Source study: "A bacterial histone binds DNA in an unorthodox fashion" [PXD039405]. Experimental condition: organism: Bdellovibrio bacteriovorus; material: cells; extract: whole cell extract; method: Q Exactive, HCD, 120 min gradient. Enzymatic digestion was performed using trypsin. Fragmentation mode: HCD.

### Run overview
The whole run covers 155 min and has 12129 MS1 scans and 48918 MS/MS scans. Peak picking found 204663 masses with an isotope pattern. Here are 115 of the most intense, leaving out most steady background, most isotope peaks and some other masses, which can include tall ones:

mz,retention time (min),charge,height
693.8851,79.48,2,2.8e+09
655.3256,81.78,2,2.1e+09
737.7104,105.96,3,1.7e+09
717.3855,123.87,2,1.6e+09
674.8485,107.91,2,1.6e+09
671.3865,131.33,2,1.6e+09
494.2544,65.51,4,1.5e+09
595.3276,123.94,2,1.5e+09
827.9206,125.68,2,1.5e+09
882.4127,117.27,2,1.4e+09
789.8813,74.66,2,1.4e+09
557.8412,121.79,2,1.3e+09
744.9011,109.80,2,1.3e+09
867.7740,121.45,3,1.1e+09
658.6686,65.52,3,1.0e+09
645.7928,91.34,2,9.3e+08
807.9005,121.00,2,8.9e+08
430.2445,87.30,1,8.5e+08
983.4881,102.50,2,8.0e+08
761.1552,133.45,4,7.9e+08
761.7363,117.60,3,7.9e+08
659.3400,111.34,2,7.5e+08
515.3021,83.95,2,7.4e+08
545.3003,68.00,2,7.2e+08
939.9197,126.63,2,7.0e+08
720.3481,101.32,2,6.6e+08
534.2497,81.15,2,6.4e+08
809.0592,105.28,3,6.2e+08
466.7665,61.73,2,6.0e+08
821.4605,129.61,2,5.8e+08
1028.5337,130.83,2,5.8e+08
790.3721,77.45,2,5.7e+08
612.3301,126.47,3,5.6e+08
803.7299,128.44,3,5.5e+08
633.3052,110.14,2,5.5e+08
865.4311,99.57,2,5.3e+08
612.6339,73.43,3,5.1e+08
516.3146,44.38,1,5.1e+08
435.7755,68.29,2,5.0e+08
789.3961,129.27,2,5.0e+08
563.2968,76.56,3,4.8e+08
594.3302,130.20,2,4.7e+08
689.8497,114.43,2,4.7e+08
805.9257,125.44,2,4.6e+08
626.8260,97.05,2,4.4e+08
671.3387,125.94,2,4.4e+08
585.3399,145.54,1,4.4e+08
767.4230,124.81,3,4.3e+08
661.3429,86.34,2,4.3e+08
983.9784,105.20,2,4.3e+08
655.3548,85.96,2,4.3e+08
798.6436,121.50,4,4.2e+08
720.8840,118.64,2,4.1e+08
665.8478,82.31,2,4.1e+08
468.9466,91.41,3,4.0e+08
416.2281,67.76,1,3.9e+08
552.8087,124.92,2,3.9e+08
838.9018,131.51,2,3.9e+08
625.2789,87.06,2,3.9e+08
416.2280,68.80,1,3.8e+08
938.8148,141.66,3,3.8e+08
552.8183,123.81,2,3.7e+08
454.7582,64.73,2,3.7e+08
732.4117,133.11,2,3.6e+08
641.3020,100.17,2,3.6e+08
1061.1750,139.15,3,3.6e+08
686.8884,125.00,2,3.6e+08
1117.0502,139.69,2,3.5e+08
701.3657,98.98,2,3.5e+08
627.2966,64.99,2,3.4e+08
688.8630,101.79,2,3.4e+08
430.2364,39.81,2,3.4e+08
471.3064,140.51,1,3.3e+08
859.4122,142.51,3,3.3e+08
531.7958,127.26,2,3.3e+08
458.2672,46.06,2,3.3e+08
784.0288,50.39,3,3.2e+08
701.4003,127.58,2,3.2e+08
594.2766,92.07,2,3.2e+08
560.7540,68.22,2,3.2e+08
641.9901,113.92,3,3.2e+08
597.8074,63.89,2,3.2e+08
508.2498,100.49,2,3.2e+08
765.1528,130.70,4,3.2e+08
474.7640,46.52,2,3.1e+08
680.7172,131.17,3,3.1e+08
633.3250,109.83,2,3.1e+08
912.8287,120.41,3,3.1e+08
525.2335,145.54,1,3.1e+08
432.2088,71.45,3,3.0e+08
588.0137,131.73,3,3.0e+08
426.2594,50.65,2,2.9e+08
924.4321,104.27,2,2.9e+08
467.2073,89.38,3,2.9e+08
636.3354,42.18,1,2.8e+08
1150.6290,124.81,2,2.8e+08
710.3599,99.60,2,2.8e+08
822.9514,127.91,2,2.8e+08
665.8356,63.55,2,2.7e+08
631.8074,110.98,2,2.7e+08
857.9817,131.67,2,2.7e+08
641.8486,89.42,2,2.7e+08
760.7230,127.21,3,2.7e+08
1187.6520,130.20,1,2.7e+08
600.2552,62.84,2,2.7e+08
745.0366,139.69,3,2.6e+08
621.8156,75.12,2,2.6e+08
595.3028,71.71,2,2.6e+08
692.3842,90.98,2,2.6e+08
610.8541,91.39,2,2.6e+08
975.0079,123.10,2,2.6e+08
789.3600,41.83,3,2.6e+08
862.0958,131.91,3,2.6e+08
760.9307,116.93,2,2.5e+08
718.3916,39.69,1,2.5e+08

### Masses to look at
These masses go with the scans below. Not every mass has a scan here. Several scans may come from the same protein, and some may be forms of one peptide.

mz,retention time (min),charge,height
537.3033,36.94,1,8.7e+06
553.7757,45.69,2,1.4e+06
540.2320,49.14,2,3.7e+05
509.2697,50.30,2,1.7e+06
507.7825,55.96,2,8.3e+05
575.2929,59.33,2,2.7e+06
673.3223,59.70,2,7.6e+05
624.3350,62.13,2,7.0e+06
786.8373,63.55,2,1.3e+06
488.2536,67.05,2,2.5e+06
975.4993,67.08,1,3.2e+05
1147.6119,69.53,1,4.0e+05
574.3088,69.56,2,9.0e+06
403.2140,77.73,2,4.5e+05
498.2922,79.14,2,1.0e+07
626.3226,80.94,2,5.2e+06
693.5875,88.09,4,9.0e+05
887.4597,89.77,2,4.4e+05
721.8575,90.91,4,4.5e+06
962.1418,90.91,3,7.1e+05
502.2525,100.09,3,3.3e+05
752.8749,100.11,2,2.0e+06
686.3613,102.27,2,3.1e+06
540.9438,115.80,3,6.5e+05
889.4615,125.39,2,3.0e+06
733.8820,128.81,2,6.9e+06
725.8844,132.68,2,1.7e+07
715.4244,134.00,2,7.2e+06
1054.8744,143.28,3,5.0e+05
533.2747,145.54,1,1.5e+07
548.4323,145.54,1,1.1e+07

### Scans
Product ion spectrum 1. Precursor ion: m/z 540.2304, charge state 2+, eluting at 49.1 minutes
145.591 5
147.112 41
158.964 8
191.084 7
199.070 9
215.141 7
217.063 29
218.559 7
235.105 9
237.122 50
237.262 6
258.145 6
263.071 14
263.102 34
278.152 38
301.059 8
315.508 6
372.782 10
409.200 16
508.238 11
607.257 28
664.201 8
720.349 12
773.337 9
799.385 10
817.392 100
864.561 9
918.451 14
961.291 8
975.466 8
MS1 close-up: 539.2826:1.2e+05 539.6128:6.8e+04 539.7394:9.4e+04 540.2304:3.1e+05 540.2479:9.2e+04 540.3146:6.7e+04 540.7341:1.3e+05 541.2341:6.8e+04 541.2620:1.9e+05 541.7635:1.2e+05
Proposed sequence: M[Oxidation]DPLSDEEK
Estimated confidence: 95%
Could also be: none found
From: Uncharacterized protein (Bd3018, Q6MIX7)
Peak labels: 147.11 y1; 199.07 b2-CH4SO; 258.15 y2-H2O; 263.07 b2; 409.20 y7 2+; 607.26 y5; 720.35 y6; 799.39 y7-H2O; 817.39 y7

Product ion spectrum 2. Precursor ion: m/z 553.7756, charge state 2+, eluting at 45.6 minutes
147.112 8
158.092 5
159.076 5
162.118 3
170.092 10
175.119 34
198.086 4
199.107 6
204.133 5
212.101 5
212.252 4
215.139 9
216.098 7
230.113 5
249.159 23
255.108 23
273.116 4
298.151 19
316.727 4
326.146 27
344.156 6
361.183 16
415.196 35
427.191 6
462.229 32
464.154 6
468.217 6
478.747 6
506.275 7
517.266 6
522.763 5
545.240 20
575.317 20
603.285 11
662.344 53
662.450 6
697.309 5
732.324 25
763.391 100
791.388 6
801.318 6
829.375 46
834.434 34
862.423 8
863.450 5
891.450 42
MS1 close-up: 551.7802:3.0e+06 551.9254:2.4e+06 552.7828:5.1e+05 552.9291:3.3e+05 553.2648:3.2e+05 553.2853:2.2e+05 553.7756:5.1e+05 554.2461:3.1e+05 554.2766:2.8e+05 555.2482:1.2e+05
Proposed sequence: GGTGATSLTADR
Estimated confidence: 50%
Could also be: GGTGATSITADR, probability 50%
These differ only by I and L, which have the same mass.
From: Putative YapH protein (yapH, Q6MNV0)
Peak labels for the leading candidate: 158.09 y1-NH3; 159.08 internal GT; 175.12 y1; 198.09 b3-H2O; 212.10 internal TGA-H2O; 215.14 internal LT; 216.10 b3; 230.11 internal TGA; 255.11 b4-H2O; 273.12 b4; 326.15 b5-H2O; 344.16 b5; 361.18 y3; 427.19 b6-H2O; 462.23 y4; 575.32 y5; 662.34 y6; 763.39 y7; 834.43 y8; 891.45 y9

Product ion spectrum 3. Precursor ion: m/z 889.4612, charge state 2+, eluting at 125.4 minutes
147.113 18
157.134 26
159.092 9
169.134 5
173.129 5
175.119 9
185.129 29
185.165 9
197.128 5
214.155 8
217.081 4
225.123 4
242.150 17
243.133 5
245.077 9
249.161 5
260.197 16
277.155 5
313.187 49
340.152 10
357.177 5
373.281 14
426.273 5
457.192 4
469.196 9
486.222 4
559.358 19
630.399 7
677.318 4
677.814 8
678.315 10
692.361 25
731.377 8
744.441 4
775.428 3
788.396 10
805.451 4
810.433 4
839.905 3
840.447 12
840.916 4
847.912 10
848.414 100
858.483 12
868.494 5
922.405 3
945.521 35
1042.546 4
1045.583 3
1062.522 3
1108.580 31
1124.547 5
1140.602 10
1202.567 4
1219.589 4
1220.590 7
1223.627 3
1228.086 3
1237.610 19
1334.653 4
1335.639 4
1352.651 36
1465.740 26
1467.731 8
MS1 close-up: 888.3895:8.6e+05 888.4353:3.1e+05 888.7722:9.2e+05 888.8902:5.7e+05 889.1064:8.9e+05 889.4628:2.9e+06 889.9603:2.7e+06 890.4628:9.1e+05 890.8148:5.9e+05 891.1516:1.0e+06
Proposed sequence: ALQLDEYSNNAWLLK
Estimated confidence: 99%
Could also be: none found
From: Uncharacterized protein (Bd3018, Q6MIX7)
Peak labels: 147.11 y1; 157.13 a2; 159.09 immonium W; 185.13 b2; 214.16 internal LQ-CO; 217.08 internal DE-CO; 242.15 internal LQ; 245.08 internal DE; 260.20 y2; 313.19 b3; 357.18 internal QLD; 373.28 y3; 426.27 b4; 486.22 internal QLDE; 559.36 y4; 630.40 y5; 744.44 y6; 788.40 y13-H2O 2+; 858.48 y7; 945.52 y8; 1108.58 y9; 1220.59 y10-NH3; 1352.65 y11; 1465.74 y12

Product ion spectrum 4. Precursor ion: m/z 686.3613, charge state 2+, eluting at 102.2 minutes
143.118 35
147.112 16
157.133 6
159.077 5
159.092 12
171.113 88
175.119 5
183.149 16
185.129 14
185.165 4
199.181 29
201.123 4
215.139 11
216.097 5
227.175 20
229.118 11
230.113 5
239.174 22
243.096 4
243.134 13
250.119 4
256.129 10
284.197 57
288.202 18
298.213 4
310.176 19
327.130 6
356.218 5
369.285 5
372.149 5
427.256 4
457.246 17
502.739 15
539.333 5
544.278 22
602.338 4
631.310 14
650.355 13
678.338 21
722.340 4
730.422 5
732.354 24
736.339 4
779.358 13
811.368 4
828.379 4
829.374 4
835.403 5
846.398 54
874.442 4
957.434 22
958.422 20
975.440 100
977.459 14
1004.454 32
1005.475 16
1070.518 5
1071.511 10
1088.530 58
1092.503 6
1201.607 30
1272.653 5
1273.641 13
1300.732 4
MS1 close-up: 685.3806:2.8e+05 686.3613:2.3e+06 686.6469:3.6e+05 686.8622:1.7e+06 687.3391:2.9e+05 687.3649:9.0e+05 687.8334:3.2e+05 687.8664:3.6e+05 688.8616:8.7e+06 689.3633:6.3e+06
Proposed sequence: VALLENTSSFYK
Estimated confidence: 99%
Could also be: none found
From: Uncharacterized protein (Bd3018, Q6MIX7)
Peak labels: 143.12 a2; 147.11 y1; 157.13 internal AL-CO; 171.11 b2; 185.13 internal AL; 199.18 internal LL-CO; 215.14 internal LE-CO; 216.10 internal NT; 227.18 internal LL; 243.13 internal LE; 284.20 b3; 298.21 internal ALL; 310.18 y2; 356.22 internal LLE; 427.26 internal ALLE; 457.25 y3; 544.28 y4; 631.31 y5; 732.35 y6; 828.38 y7-H2O; 829.37 y7-NH3; 846.40 y7; 957.43 y8-H2O; 958.42 y8-NH3; 975.44 y8; 1070.52 y9-H2O; 1071.51 y9-NH3; 1088.53 y9; 1201.61 y10; 1272.65 y11

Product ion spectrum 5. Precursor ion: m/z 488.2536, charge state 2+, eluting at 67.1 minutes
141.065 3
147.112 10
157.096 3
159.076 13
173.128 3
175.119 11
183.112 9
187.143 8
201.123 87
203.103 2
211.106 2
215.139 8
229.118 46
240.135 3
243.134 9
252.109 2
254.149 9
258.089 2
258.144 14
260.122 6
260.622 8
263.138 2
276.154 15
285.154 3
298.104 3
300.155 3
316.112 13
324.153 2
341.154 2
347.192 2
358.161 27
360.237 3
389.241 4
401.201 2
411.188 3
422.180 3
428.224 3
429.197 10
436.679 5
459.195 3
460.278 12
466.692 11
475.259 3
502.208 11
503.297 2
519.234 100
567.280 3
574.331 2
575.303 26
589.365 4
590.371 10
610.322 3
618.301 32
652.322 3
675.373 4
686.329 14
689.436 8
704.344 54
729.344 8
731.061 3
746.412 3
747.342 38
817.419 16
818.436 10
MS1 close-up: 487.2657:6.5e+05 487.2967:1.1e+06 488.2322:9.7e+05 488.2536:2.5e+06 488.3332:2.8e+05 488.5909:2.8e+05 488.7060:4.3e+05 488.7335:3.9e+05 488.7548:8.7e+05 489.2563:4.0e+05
Proposed sequence: TIDADLAEK
Estimated confidence: 90%
Could also be: none found
From: 3-hydroxy-3-methylglutaryl coenzyme A reductase (AZI86_11585, A0A150WM18)
Peak labels: 147.11 y1; 187.14 a2; 215.14 b2; 258.14 y2-H2O; 276.15 y2; 347.19 y3; 401.20 b4; 460.28 y4; 575.30 y5

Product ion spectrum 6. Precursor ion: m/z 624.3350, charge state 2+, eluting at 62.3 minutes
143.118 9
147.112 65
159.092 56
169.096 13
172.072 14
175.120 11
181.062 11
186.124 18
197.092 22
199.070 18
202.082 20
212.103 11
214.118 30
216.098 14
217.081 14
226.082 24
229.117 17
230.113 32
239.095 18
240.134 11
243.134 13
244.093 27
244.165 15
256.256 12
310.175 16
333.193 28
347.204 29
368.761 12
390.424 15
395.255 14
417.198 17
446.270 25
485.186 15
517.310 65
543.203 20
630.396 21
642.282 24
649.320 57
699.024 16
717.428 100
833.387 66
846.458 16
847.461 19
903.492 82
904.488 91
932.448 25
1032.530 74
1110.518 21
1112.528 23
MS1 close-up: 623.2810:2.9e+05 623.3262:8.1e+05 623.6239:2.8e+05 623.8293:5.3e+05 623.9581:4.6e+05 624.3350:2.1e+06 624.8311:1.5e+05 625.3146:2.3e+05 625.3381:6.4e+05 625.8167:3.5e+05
Proposed sequence: VNEGESLAVATR at M+2
Estimated confidence: 85%
Could also be: another sequence or form, probability 15%
From: Uncharacterized protein (Bd3018, Q6MIX7)
Peak labels: 175.12 y1; 186.12 a2; 197.09 b2-NH3; 214.12 b2; 347.20 y3; 446.27 y4; 517.31 y5; 630.40 y6; 717.43 y7; 846.46 y8; 847.46 y8 isotope; 903.49 y9; 904.49 y9 isotope; 1032.53 y10

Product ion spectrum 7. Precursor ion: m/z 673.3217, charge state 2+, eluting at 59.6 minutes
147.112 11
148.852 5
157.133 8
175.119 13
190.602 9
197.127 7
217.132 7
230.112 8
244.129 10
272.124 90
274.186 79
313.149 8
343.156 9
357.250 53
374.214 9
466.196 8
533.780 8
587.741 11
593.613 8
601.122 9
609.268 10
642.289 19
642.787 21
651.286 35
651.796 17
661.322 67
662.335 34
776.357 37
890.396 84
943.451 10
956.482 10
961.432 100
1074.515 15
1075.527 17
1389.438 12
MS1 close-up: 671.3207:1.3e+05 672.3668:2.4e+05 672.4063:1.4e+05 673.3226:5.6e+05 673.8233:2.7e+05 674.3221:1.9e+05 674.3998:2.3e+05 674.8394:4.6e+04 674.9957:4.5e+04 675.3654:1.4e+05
Proposed sequence: GDVLANDGTNDVR
Estimated confidence: 99%
Could also be: none found
From: Putative YapH protein (yapH, Q6MNV0)
Peak labels: 175.12 y1; 244.13 a3; 272.12 b3; 274.19 y2; 661.32 y6; 776.36 y7; 890.40 y8; 961.43 y9; 1074.52 y10; 1075.53 y10 isotope

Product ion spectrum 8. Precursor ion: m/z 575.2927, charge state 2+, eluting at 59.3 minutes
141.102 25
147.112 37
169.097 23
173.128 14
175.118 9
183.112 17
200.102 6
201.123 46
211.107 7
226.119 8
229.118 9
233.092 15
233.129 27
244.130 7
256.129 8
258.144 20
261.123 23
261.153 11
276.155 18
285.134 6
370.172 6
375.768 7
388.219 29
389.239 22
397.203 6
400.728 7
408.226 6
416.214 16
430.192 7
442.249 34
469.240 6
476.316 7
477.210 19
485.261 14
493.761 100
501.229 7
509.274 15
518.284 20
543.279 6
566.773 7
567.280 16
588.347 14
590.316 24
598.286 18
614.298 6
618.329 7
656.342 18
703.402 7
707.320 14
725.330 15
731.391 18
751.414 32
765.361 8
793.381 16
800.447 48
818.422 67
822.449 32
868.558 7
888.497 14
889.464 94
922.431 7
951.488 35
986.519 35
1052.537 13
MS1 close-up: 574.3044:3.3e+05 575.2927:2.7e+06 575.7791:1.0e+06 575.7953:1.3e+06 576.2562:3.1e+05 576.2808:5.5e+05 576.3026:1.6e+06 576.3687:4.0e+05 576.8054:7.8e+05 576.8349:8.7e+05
Proposed sequence: YPASNVEIEK
Estimated confidence: 99%
Could also be: none found
From: Uncharacterized protein (Bd3018, Q6MIX7)
Peak labels: 147.11 y1; 233.13 a2; 256.13 internal PAS; 258.14 y2-H2O; 261.12 b2; 276.16 y2; 370.17 internal PASN; 389.24 y3; 430.19 internal SNVE; 469.24 internal PASNV; 493.76 y9 2+; 518.28 y4; 566.77 precursor-NH3 2+; 598.29 internal PASNVE; 614.30 b6-H2O; 731.39 y6; 818.42 y7; 889.46 y8; 986.52 y9

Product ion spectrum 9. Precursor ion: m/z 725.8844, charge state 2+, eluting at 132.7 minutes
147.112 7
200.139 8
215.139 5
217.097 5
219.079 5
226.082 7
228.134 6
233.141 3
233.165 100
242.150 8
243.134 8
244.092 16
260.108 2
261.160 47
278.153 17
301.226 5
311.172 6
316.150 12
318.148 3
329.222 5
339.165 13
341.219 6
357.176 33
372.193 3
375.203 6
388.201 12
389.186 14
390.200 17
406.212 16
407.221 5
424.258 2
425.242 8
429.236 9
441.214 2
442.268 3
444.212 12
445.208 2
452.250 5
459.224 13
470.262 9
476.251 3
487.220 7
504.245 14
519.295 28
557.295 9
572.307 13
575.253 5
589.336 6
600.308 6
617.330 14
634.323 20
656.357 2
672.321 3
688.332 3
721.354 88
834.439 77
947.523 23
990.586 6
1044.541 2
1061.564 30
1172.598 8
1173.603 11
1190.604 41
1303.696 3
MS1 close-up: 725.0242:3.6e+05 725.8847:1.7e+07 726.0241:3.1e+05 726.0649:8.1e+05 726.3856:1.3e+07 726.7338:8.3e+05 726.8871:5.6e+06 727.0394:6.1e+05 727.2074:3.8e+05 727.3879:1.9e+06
Proposed sequence: FLENLISDLQMK
Estimated confidence: 99%
Could also be: none found
From: DUF1844 domain-containing protein (Bd2799, Q6MJH8)
Peak labels: 147.11 y1; 200.14 internal NL-CO; 215.14 internal LE-CO; 226.08 internal EN-H2O; 228.13 internal NL; 233.17 a2; 242.15 internal LQ; 243.13 internal LE; 244.09 internal EN; 260.11 internal QM; 261.16 b2; 278.15 y2; 316.15 internal ISD; 339.17 internal LEN-H2O; 341.22 internal NLI; 357.18 internal LEN; 372.19 b3-H2O; 388.20 y3-H2O; 389.19 y3-NH3; 390.20 b3; 406.21 y3; 429.24 internal LISD; 470.26 internal LENL; 476.25 a4; 487.22 b4-NH3; 504.25 b4; 519.30 y4; 589.34 a5; 600.31 b5-NH3; 617.33 b5; 634.32 y5; 721.35 y6; 834.44 y7; 947.52 y8; 1044.54 y9-NH3; 1061.56 y9; 1172.60 y10-H2O; 1173.60 y10-H2O isotope; 1190.60 y10; 1303.70 y11

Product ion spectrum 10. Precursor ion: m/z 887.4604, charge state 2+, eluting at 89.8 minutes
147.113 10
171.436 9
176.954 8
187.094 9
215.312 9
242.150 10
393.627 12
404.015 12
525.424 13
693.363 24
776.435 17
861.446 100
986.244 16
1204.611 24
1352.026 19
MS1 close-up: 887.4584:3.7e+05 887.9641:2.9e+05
Proposed sequence: IQGTAVSNAAPAN[Deamidated]GNFLK
Estimated confidence: 70%
Could also be: IQGTAVSNAAPANGN[Deamidated]FLK, probability 15%; another sequence or form, probability 15%
These differ only in where the modification sits.
From: Putative YapH protein (yapH, Q6MNV0)
Peak labels for the leading candidate: 147.11 y1; 242.15 b2; 693.36 y6; 861.45 y8

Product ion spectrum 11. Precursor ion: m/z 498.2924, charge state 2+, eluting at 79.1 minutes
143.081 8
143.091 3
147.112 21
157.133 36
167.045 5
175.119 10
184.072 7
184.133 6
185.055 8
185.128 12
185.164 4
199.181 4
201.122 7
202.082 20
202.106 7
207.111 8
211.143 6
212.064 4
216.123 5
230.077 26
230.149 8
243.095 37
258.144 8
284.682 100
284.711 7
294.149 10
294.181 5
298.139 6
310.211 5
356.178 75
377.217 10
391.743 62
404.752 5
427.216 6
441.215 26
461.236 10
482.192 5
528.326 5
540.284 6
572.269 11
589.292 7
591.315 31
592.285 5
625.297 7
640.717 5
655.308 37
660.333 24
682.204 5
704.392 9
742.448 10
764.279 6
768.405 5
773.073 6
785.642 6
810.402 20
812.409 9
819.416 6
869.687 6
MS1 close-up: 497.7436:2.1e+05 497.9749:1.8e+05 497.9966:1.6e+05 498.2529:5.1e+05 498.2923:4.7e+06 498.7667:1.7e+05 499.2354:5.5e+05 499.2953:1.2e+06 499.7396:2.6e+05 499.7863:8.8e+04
Proposed sequence: unassigned

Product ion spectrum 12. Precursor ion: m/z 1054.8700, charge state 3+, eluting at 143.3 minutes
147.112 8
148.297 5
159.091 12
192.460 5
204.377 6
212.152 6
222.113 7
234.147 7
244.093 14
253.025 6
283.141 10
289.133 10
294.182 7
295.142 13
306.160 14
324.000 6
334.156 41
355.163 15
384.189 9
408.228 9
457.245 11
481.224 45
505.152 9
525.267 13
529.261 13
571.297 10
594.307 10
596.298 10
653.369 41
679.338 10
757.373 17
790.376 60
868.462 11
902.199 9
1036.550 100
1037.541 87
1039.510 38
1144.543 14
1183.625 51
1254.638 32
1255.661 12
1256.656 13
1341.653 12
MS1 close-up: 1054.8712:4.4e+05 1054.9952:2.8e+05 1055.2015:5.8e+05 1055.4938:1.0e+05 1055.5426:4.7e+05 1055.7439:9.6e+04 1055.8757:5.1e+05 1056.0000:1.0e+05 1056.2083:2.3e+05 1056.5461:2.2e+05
Proposed sequence: WFFIYPEQGIATVNEIAFPANTPVYFK
Estimated confidence: 90%
Could also be: none found
From: Cytochrome bo(3) ubiquinol oxidase subunit 2 (cyoA, P0ABJ1, Escherichia coli)
Peak labels: 147.11 y1; 159.09 immonium W; 244.09 internal NE; 283.14 internal PAN; 294.18 y2; 295.14 internal FF; 306.16 a2; 334.16 b2; 355.16 internal PEQ; 384.19 internal PANT; 408.23 internal FFI; 457.25 y3; 481.22 b3; 525.27 internal PEQGI; 594.31 b4; 653.37 y5; 757.37 b5; 868.46 y7; 1036.55 y9; 1183.63 y10; 1254.64 y11

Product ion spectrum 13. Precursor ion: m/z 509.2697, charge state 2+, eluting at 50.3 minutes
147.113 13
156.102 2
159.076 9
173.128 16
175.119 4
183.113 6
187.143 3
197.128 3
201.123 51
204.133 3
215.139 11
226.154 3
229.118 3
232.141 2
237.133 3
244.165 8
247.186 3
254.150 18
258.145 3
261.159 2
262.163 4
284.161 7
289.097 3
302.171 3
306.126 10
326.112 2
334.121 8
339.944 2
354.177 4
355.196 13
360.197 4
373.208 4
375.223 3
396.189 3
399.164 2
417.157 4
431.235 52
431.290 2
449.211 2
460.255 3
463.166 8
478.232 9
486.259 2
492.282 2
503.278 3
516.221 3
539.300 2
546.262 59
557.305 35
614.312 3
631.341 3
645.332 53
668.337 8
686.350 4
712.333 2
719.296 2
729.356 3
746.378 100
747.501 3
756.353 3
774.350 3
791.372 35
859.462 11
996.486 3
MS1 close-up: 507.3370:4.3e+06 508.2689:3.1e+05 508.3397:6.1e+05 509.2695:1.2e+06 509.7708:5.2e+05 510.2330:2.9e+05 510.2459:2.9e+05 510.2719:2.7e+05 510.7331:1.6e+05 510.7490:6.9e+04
Proposed sequence: ASITVDAQGR
Estimated confidence: 99%
Could also be: none found
From: Putative YapH protein (yapH, Q6MNV0)
Peak labels: 159.08 b2; 173.13 internal SI-CO; 175.12 y1; 183.11 internal SI-H2O; 187.14 internal IT-CO; 197.13 internal IT-H2O; 201.12 internal SI; 215.14 internal IT; 232.14 y2; 244.17 a3; 254.15 b3-H2O; 284.16 internal SIT-H2O; 302.17 internal SIT; 355.20 b4-H2O; 360.20 y3; 373.21 b4; 431.24 y4; 546.26 y5; 645.33 y6; 729.36 y7-NH3; 746.38 y7; 859.46 y8

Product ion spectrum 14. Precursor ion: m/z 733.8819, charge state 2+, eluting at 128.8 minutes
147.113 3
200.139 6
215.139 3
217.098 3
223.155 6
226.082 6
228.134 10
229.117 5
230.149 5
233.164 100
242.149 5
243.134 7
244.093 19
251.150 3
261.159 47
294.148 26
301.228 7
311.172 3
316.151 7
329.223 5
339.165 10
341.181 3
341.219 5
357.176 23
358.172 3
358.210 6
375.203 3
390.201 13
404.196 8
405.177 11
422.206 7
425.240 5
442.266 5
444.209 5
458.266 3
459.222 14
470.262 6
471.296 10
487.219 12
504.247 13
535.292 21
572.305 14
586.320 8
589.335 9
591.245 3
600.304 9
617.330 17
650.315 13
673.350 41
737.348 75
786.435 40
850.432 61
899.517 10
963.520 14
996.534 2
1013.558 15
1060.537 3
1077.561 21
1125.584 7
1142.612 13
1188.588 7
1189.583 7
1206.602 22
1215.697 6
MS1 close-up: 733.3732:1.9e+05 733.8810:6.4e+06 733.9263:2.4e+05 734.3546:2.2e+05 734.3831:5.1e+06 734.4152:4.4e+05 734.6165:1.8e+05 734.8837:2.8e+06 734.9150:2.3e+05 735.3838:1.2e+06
Compared with scan 9, the neutral mass is about 15.99 Da heavier. Shared peaks include that scan's b2, b3, b4, b5 and y1. Moved by the same mass: scan 9's y2 to 294.15, y3 to 422.21, y4 to 535.29, y5 to 650.32, y6 to 737.35.
Proposed sequence: FLENLISDLQM[Oxidation]K
Estimated confidence: 99%
Could also be: none found
From: DUF1844 domain-containing protein (Bd2799, Q6MJH8)
Peak labels: 147.11 y1; 200.14 internal NL-CO; 215.14 internal LE-CO; 226.08 internal EN-H2O; 228.13 internal NL; 229.12 internal DL; 230.15 y2-CH4SO; 233.16 a2; 242.15 internal LQ; 243.13 internal LE; 244.09 internal EN; 261.16 b2; 294.15 y2; 316.15 internal ISD; 339.17 internal LEN-H2O; 341.22 internal NLI; 357.18 internal LEN; 358.21 y3-CH4SO; 390.20 b3; 404.20 y3-H2O; 405.18 y3-NH3; 422.21 y3; 444.21 internal SDLQ; 470.26 internal LENL; 487.22 b4-NH3; 504.25 b4; 535.29 y4; 586.32 y5-CH4SO; 589.34 a5; 600.30 b5-NH3; 617.33 b5; 650.32 y5; 673.35 y6-CH4SO; 737.35 y6; 786.44 y7-CH4SO; 850.43 y7; 899.52 y8-CH4SO; 963.52 y8; 1013.56 y9-CH4SO; 1060.54 y9-NH3; 1077.56 y9; 1142.61 y10-CH4SO; 1188.59 y10-H2O; 1189.58 y10-NH3; 1206.60 y10

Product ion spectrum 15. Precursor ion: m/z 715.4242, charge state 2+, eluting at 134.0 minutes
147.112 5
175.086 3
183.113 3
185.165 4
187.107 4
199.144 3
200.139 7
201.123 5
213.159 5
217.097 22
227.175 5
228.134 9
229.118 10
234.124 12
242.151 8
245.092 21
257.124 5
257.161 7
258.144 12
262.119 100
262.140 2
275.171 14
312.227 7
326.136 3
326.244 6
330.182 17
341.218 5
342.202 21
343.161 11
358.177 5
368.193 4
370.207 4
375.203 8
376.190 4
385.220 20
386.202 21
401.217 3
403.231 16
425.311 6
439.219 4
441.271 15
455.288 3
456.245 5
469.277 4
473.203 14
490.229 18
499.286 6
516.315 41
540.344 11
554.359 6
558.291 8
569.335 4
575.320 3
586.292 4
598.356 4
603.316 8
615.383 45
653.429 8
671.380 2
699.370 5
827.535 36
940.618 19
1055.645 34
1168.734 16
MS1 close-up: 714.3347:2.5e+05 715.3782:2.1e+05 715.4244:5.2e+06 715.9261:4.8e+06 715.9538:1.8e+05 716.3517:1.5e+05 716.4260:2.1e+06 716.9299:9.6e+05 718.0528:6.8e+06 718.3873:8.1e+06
Proposed sequence: FNIDLLVVLQQK
Estimated confidence: 99%
Could also be: none found
From: DUF1844 domain-containing protein (Bd2799, Q6MJH8)
Peak labels: 147.11 y1; 185.17 internal LV-CO; 199.14 internal VV; 200.14 internal NI-CO; 201.12 internal ID-CO; 213.16 internal LV; 227.18 internal LL; 228.13 internal NI; 229.12 internal ID; 234.12 a2; 242.15 internal LQ; 245.09 b2-NH3; 257.12 internal QQ; 257.16 y2-H2O; 258.14 y2-NH3; 262.12 b2; 275.17 y2; 312.23 internal LVV; 326.24 internal LLV; 341.22 internal VLQ; 342.20 internal IDL; 343.16 internal NID; 358.18 b3-NH3; 370.21 internal LQQ; 375.20 b3; 385.22 y3-H2O; 386.20 y3-NH3; 403.23 y3; 425.31 internal LLVV; 441.27 internal DLLV; 455.29 internal IDLL; 456.25 internal NIDL; 469.28 internal VLQQ; 473.20 b4-NH3; 490.23 b4; 499.29 y4-NH3; 516.32 y4; 575.32 a5; 586.29 b5-NH3; 598.36 y5-NH3; 603.32 b5; 615.38 y5; 699.37 b6-NH3; 827.54 y7; 940.62 y8; 1055.65 y9; 1168.73 y10

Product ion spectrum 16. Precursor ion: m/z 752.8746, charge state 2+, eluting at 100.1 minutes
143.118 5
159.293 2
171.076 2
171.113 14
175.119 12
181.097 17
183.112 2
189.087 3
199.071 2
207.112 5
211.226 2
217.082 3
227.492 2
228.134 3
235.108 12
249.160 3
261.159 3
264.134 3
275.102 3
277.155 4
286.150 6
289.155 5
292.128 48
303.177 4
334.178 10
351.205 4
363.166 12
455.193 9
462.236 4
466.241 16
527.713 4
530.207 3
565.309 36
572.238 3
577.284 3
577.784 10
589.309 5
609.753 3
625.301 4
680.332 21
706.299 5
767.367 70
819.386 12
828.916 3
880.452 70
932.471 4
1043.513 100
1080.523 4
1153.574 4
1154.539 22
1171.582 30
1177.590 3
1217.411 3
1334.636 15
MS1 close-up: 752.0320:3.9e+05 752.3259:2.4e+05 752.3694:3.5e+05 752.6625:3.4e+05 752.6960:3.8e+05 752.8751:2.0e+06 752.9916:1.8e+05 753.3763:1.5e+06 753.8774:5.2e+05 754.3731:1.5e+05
Proposed sequence: VAYQYLSDVYQR
Estimated confidence: 99%
Could also be: none found
From: Uncharacterized protein (Bd3018, Q6MIX7)
Peak labels: 143.12 a2; 171.11 b2; 175.12 y1; 207.11 internal AY-CO; 235.11 internal AY; 249.16 internal YL-CO; 264.13 internal YQ-CO; 277.16 internal YL; 286.15 y2-NH3; 292.13 internal YQ; 303.18 y2; 334.18 b3; 363.17 internal AYQ; 455.19 internal YQY; 462.24 b4; 466.24 y3; 565.31 y4; 577.28 y9-H2O 2+; 625.30 b5; 680.33 y5; 767.37 y6; 880.45 y7; 1043.51 y8; 1154.54 y9-NH3; 1171.58 y9; 1334.64 y10

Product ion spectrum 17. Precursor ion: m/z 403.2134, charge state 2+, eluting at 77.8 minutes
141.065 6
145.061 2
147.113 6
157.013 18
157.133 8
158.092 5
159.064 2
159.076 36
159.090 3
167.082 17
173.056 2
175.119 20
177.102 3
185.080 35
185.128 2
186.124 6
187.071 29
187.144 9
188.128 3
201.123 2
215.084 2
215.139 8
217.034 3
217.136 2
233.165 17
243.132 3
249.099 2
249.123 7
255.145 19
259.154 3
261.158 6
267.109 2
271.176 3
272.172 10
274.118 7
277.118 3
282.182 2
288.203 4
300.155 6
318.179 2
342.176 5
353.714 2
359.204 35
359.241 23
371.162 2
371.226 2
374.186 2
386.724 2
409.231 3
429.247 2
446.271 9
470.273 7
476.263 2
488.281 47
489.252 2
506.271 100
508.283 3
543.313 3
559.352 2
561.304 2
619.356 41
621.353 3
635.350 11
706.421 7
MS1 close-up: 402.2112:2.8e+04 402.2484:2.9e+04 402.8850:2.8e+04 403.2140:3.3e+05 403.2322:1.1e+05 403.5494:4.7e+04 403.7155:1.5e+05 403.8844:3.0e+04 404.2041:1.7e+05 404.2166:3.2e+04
Proposed sequence: DALFSPR
Estimated confidence: 99%
Could also be: none found
From: Uncharacterized protein (Bd3018, Q6MIX7)
Peak labels: 157.13 internal AL-CO; 158.09 y1-NH3; 159.08 a2; 175.12 y1; 185.13 internal AL; 187.07 b2; 233.17 internal LF-CO; 255.15 y2-NH3; 261.16 internal LF; 272.17 y2; 300.16 b3; 342.18 y3-NH3; 359.20 y3; 506.27 y4; 619.36 y5

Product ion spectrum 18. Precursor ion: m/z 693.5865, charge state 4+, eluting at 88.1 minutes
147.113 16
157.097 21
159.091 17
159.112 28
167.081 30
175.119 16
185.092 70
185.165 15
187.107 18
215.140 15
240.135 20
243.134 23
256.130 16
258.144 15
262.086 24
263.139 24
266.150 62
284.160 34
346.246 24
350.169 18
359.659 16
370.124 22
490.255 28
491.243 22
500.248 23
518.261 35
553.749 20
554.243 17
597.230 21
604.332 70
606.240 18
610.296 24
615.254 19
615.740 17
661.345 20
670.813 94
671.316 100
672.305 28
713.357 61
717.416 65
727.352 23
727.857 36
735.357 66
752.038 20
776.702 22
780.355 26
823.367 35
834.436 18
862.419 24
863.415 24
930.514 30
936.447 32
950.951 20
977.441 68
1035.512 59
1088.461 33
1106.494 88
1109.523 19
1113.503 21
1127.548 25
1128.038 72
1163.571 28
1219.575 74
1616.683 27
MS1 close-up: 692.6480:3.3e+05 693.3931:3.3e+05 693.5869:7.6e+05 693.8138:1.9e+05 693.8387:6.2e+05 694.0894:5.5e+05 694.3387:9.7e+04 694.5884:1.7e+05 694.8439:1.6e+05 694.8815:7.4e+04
Proposed sequence: PSVYAPASVHESDLVLEDEEEEAKK
Estimated confidence: 99%
Could also be: none found
From: CDP-diacylglycerol--serine O-phosphatidyltransferase (pssA, Q6MQI3)
Peak labels: 147.11 y1; 157.10 a2; 159.11 internal SV-CO; 167.08 b2-H2O; 185.09 b2; 187.11 internal SV; 215.14 internal LE-CO; 240.14 internal APA; 243.13 internal LE; 256.13 internal PAS; 258.14 internal ASV; 263.14 internal VY; 266.15 b3-H2O; 284.16 b3; 346.25 y3; 350.17 internal SVY; 500.25 b5-H2O; 518.26 b5; 553.75 y9 2+; 604.33 y5; 610.30 y10 2+; 670.81 b13 2+; 671.32 b13 2+ isotope; 727.35 b14 2+; 727.86 b14 2+ isotope; 752.04 y20 3+; 862.42 y7; 863.42 y7 isotope; 977.44 y8; 1088.46 y9-H2O; 1106.49 y9; 1127.55 y20 2+; 1219.58 y10

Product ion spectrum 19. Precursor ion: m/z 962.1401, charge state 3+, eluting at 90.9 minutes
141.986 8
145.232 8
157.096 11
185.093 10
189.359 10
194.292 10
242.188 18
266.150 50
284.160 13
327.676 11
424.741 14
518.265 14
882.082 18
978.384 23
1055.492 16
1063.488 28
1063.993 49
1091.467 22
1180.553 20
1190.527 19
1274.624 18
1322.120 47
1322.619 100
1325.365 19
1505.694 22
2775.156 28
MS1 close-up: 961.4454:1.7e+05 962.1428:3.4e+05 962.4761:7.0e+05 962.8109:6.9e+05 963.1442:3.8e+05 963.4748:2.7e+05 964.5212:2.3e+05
Proposed sequence: IKPSVYAPASVHESDLVLEDEEEEAK
Estimated confidence: 90%
Could also be: none found
From: CDP-diacylglycerol--serine O-phosphatidyltransferase (pssA, Q6MQI3)
Peak labels: 242.19 b2; 266.15 internal PSV-H2O; 284.16 internal PSV; 978.38 y8; 1063.49 y19 2+; 1063.99 y19 2+ isotope; 1091.47 y9; 1180.55 y21 2+; 1190.53 y10; 1322.12 y24 2+; 1322.62 y24 2+ isotope; 1505.69 y13

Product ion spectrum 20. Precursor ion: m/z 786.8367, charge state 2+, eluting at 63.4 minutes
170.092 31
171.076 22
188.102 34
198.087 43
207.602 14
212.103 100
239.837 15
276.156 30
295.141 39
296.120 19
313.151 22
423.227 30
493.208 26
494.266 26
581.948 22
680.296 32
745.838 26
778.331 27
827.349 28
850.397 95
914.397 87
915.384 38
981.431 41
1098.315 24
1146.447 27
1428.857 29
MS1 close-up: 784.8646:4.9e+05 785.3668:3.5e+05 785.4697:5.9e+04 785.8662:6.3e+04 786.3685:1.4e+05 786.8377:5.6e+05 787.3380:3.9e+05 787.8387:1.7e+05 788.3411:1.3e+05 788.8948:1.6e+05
Proposed sequence: QSPNTMSDM[Oxidation]AAFEK
Estimated confidence: 90%
Could also be: none found
From: Cytochrome bo(3) ubiquinol oxidase subunit 2 (cyoA, P0ABJ1, Escherichia coli)
Peak labels: 188.10 a2; 198.09 b2-H2O; 212.10 internal PN; 276.16 y2; 295.14 b3-H2O; 296.12 b3-NH3; 313.15 b3; 423.23 y3; 494.27 y4; 778.33 precursor-NH3 2+; 850.40 y8-CH4SO; 914.40 y8

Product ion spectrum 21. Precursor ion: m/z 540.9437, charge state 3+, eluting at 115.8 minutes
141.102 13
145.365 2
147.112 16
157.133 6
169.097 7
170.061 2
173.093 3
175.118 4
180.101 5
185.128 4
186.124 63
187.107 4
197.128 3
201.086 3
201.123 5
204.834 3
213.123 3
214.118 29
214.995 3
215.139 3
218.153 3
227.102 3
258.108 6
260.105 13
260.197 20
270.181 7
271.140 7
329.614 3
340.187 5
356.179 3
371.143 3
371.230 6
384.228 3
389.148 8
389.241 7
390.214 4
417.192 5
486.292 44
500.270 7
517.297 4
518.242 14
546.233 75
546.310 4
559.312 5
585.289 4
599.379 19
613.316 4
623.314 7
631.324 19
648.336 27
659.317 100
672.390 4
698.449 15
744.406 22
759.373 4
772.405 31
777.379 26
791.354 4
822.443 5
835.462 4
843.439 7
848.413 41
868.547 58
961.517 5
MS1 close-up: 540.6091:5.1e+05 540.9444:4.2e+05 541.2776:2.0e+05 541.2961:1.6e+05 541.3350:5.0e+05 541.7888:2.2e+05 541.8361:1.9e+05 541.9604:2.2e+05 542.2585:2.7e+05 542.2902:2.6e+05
Proposed sequence: RMEELLAEMQELK at M+1
Estimated confidence: 99%
Could also be: none found
From: Uncharacterized protein (Bd3018, Q6MIX7)
Peak labels: 147.11 y1; 157.13 internal LA-CO; 173.09 internal AE-CO; 185.13 internal LA; 201.09 internal AE; 258.11 internal QE; 260.11 internal MQ; 260.20 y2; 371.23 y3-H2O; 389.15 internal EMQ; 389.24 y3; 417.19 b3; 500.27 y4-NH3; 517.30 y4; 518.24 a4; 546.23 b4; 631.32 a5; 648.34 y5; 659.32 b5; 744.41 a6; 759.37 y6-H2O; 772.41 b6; 777.38 y6; 843.44 b7; 848.41 y7; 961.52 y8

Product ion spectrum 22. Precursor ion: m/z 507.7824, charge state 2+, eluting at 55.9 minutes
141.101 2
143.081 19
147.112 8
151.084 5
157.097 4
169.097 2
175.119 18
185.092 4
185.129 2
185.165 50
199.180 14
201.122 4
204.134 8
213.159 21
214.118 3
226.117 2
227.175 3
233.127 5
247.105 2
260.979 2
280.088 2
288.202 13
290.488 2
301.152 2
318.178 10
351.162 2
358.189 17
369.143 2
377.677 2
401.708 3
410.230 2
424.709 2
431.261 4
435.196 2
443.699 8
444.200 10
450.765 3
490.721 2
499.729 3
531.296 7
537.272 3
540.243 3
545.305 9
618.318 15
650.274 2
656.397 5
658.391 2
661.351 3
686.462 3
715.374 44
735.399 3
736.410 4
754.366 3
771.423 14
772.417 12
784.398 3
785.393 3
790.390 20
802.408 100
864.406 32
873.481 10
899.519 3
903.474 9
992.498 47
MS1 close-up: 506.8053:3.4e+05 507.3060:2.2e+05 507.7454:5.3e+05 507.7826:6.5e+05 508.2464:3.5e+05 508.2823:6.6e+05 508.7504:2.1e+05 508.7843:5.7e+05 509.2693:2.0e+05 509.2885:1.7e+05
Proposed sequence: VISPSNEIR
Estimated confidence: 99%
Could also be: none found
From: Putative YapH protein (yapH, Q6MNV0)
Peak labels: 157.10 internal SP-CO; 175.12 y1; 185.09 internal SP; 185.17 a2; 201.12 internal IS; 213.16 b2; 288.20 y2; 301.15 y5-NH3 2+; 358.19 y6 2+; 401.71 y7 2+; 531.30 y4; 618.32 y5; 715.37 y6; 784.40 y7-H2O; 802.41 y7
Likely interfering peptide: AAASGLNLGGGK/2 at m/z 508.28, with 143.08 b2; 147.11 y1; 204.13 y2; 214.12 b3; 318.18 y4; 431.26 y5; 545.31 y6; 658.39 y7; 873.48 y10

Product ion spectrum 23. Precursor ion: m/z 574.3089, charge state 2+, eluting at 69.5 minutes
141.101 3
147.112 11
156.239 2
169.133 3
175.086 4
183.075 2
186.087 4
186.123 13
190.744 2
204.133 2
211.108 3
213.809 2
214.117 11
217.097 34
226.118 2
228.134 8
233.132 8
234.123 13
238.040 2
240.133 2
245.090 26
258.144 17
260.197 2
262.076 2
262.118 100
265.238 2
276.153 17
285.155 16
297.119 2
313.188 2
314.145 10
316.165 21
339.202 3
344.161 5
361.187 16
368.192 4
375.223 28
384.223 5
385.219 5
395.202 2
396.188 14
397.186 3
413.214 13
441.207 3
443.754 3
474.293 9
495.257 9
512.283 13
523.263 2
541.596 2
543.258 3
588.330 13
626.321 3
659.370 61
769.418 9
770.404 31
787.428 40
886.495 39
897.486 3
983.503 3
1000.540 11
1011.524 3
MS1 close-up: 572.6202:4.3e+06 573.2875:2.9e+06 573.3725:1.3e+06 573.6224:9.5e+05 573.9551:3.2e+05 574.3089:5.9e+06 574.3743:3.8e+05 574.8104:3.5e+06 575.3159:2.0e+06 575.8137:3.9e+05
Proposed sequence: FNVQANVVEK
Estimated confidence: 99%
Could also be: none found
From: CDP-diacylglycerol--serine O-phosphatidyltransferase (pssA, Q6MQI3)
Peak labels: 147.11 y1; 186.09 internal AN; 186.12 internal NV-CO; 214.12 internal NV; 228.13 internal VQ; 234.12 a2; 245.09 b2-NH3; 258.14 y2-H2O; 262.12 b2; 276.15 y2; 285.16 internal ANV; 313.19 internal NVV; 314.15 internal QAN; 344.16 b3-NH3; 361.19 b3; 375.22 y3; 384.22 internal ANVV; 413.21 internal NVQA; 443.75 y8 2+; 474.29 y4; 543.26 b5-NH3; 588.33 y5; 659.37 y6; 769.42 y7-H2O; 770.40 y7-NH3; 787.43 y7; 886.50 y8; 983.50 b9-H2O; 1000.54 y9

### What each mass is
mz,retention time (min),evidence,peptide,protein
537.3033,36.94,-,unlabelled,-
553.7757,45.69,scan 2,GGTGATSLTADR (I or L uncertain),yapH
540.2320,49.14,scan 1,M[Oxidation]DPLSDEEK,Uncharacterized protein (Q6MIX7)
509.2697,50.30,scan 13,ASITVDAQGR,yapH
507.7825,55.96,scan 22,VISPSNEIR,yapH
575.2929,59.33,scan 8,YPASNVEIEK,Uncharacterized protein (Q6MIX7)
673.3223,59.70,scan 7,GDVLANDGTNDVR,yapH
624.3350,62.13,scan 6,VNEGESLAVATR at M+2,Uncharacterized protein (Q6MIX7)
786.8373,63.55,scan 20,QSPNTMSDM[Oxidation]AAFEK,cyoA
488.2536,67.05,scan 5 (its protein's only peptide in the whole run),TIDADLAEK,3-hydroxy-3-methylglutaryl coenzyme A reductase (A0A150WM18) (rests on one peptide)
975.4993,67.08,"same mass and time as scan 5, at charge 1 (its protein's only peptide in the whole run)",TIDADLAEK,3-hydroxy-3-methylglutaryl coenzyme A reductase (A0A150WM18) (rests on one peptide)
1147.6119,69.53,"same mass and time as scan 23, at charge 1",FNVQANVVEK,pssA
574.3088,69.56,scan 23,FNVQANVVEK,pssA
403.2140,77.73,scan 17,DALFSPR,Uncharacterized protein (Q6MIX7)
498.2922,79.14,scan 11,unlabelled,-
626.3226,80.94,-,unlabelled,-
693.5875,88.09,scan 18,PSVYAPASVHESDLVLEDEEEEAKK,pssA
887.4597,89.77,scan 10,IQGTAVSNAAPAN[Deamidated]GNFLK (site uncertain),yapH
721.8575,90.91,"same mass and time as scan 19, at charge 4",IKPSVYAPASVHESDLVLEDEEEEAK,pssA
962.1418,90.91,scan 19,IKPSVYAPASVHESDLVLEDEEEEAK,pssA
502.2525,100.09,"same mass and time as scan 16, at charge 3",VAYQYLSDVYQR,Uncharacterized protein (Q6MIX7)
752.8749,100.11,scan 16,VAYQYLSDVYQR,Uncharacterized protein (Q6MIX7)
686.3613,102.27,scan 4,VALLENTSSFYK,Uncharacterized protein (Q6MIX7)
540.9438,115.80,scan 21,RMEELLAEMQELK at M+1,Uncharacterized protein (Q6MIX7)
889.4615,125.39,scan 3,ALQLDEYSNNAWLLK,Uncharacterized protein (Q6MIX7)
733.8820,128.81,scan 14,FLENLISDLQM[Oxidation]K,DUF1844 domain-containing protein (Q6MJH8)
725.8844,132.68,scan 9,FLENLISDLQMK,DUF1844 domain-containing protein (Q6MJH8)
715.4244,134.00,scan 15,FNIDLLVVLQQK,DUF1844 domain-containing protein (Q6MJH8)
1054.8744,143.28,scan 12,WFFIYPEQGIATVNEIAFPANTPVYFK,cyoA
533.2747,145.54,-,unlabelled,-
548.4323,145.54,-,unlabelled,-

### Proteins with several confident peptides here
- Scans 1, 3, 4, 6, 8, 16, 17 and 21: 8 peptides of Uncharacterized protein (Bd3018, Q6MIX7). These scans cover residues 90-110, 142-154, 157-175, 217-231, 260-271 and 286-295 of its 302 residues.
- Scans 2, 7, 10, 13 and 22: 5 peptides of Putative YapH protein (yapH, Q6MNV0). These scans cover residues 137-145, 268-285, 687-696, 742-754 and 846-857 of its 1492 residues.
- Scans 9, 14 and 15: 2 peptides of DUF1844 domain-containing protein (Bd2799, Q6MJH8). These scans cover residues 44-55 and 67-78 of its 82 residues.
- Scans 12 and 20: 2 peptides of Cytochrome bo(3) ubiquinol oxidase subunit 2 (cyoA, P0ABJ1, Escherichia coli). These scans cover residues 138-164 and 240-253 of its 315 residues.
- Scans 18, 19 and 23: 3 peptides of CDP-diacylglycerol--serine O-phosphatidyltransferase (pssA, Q6MQI3). These scans cover residues 132-141 and 254-280 of its 285 residues.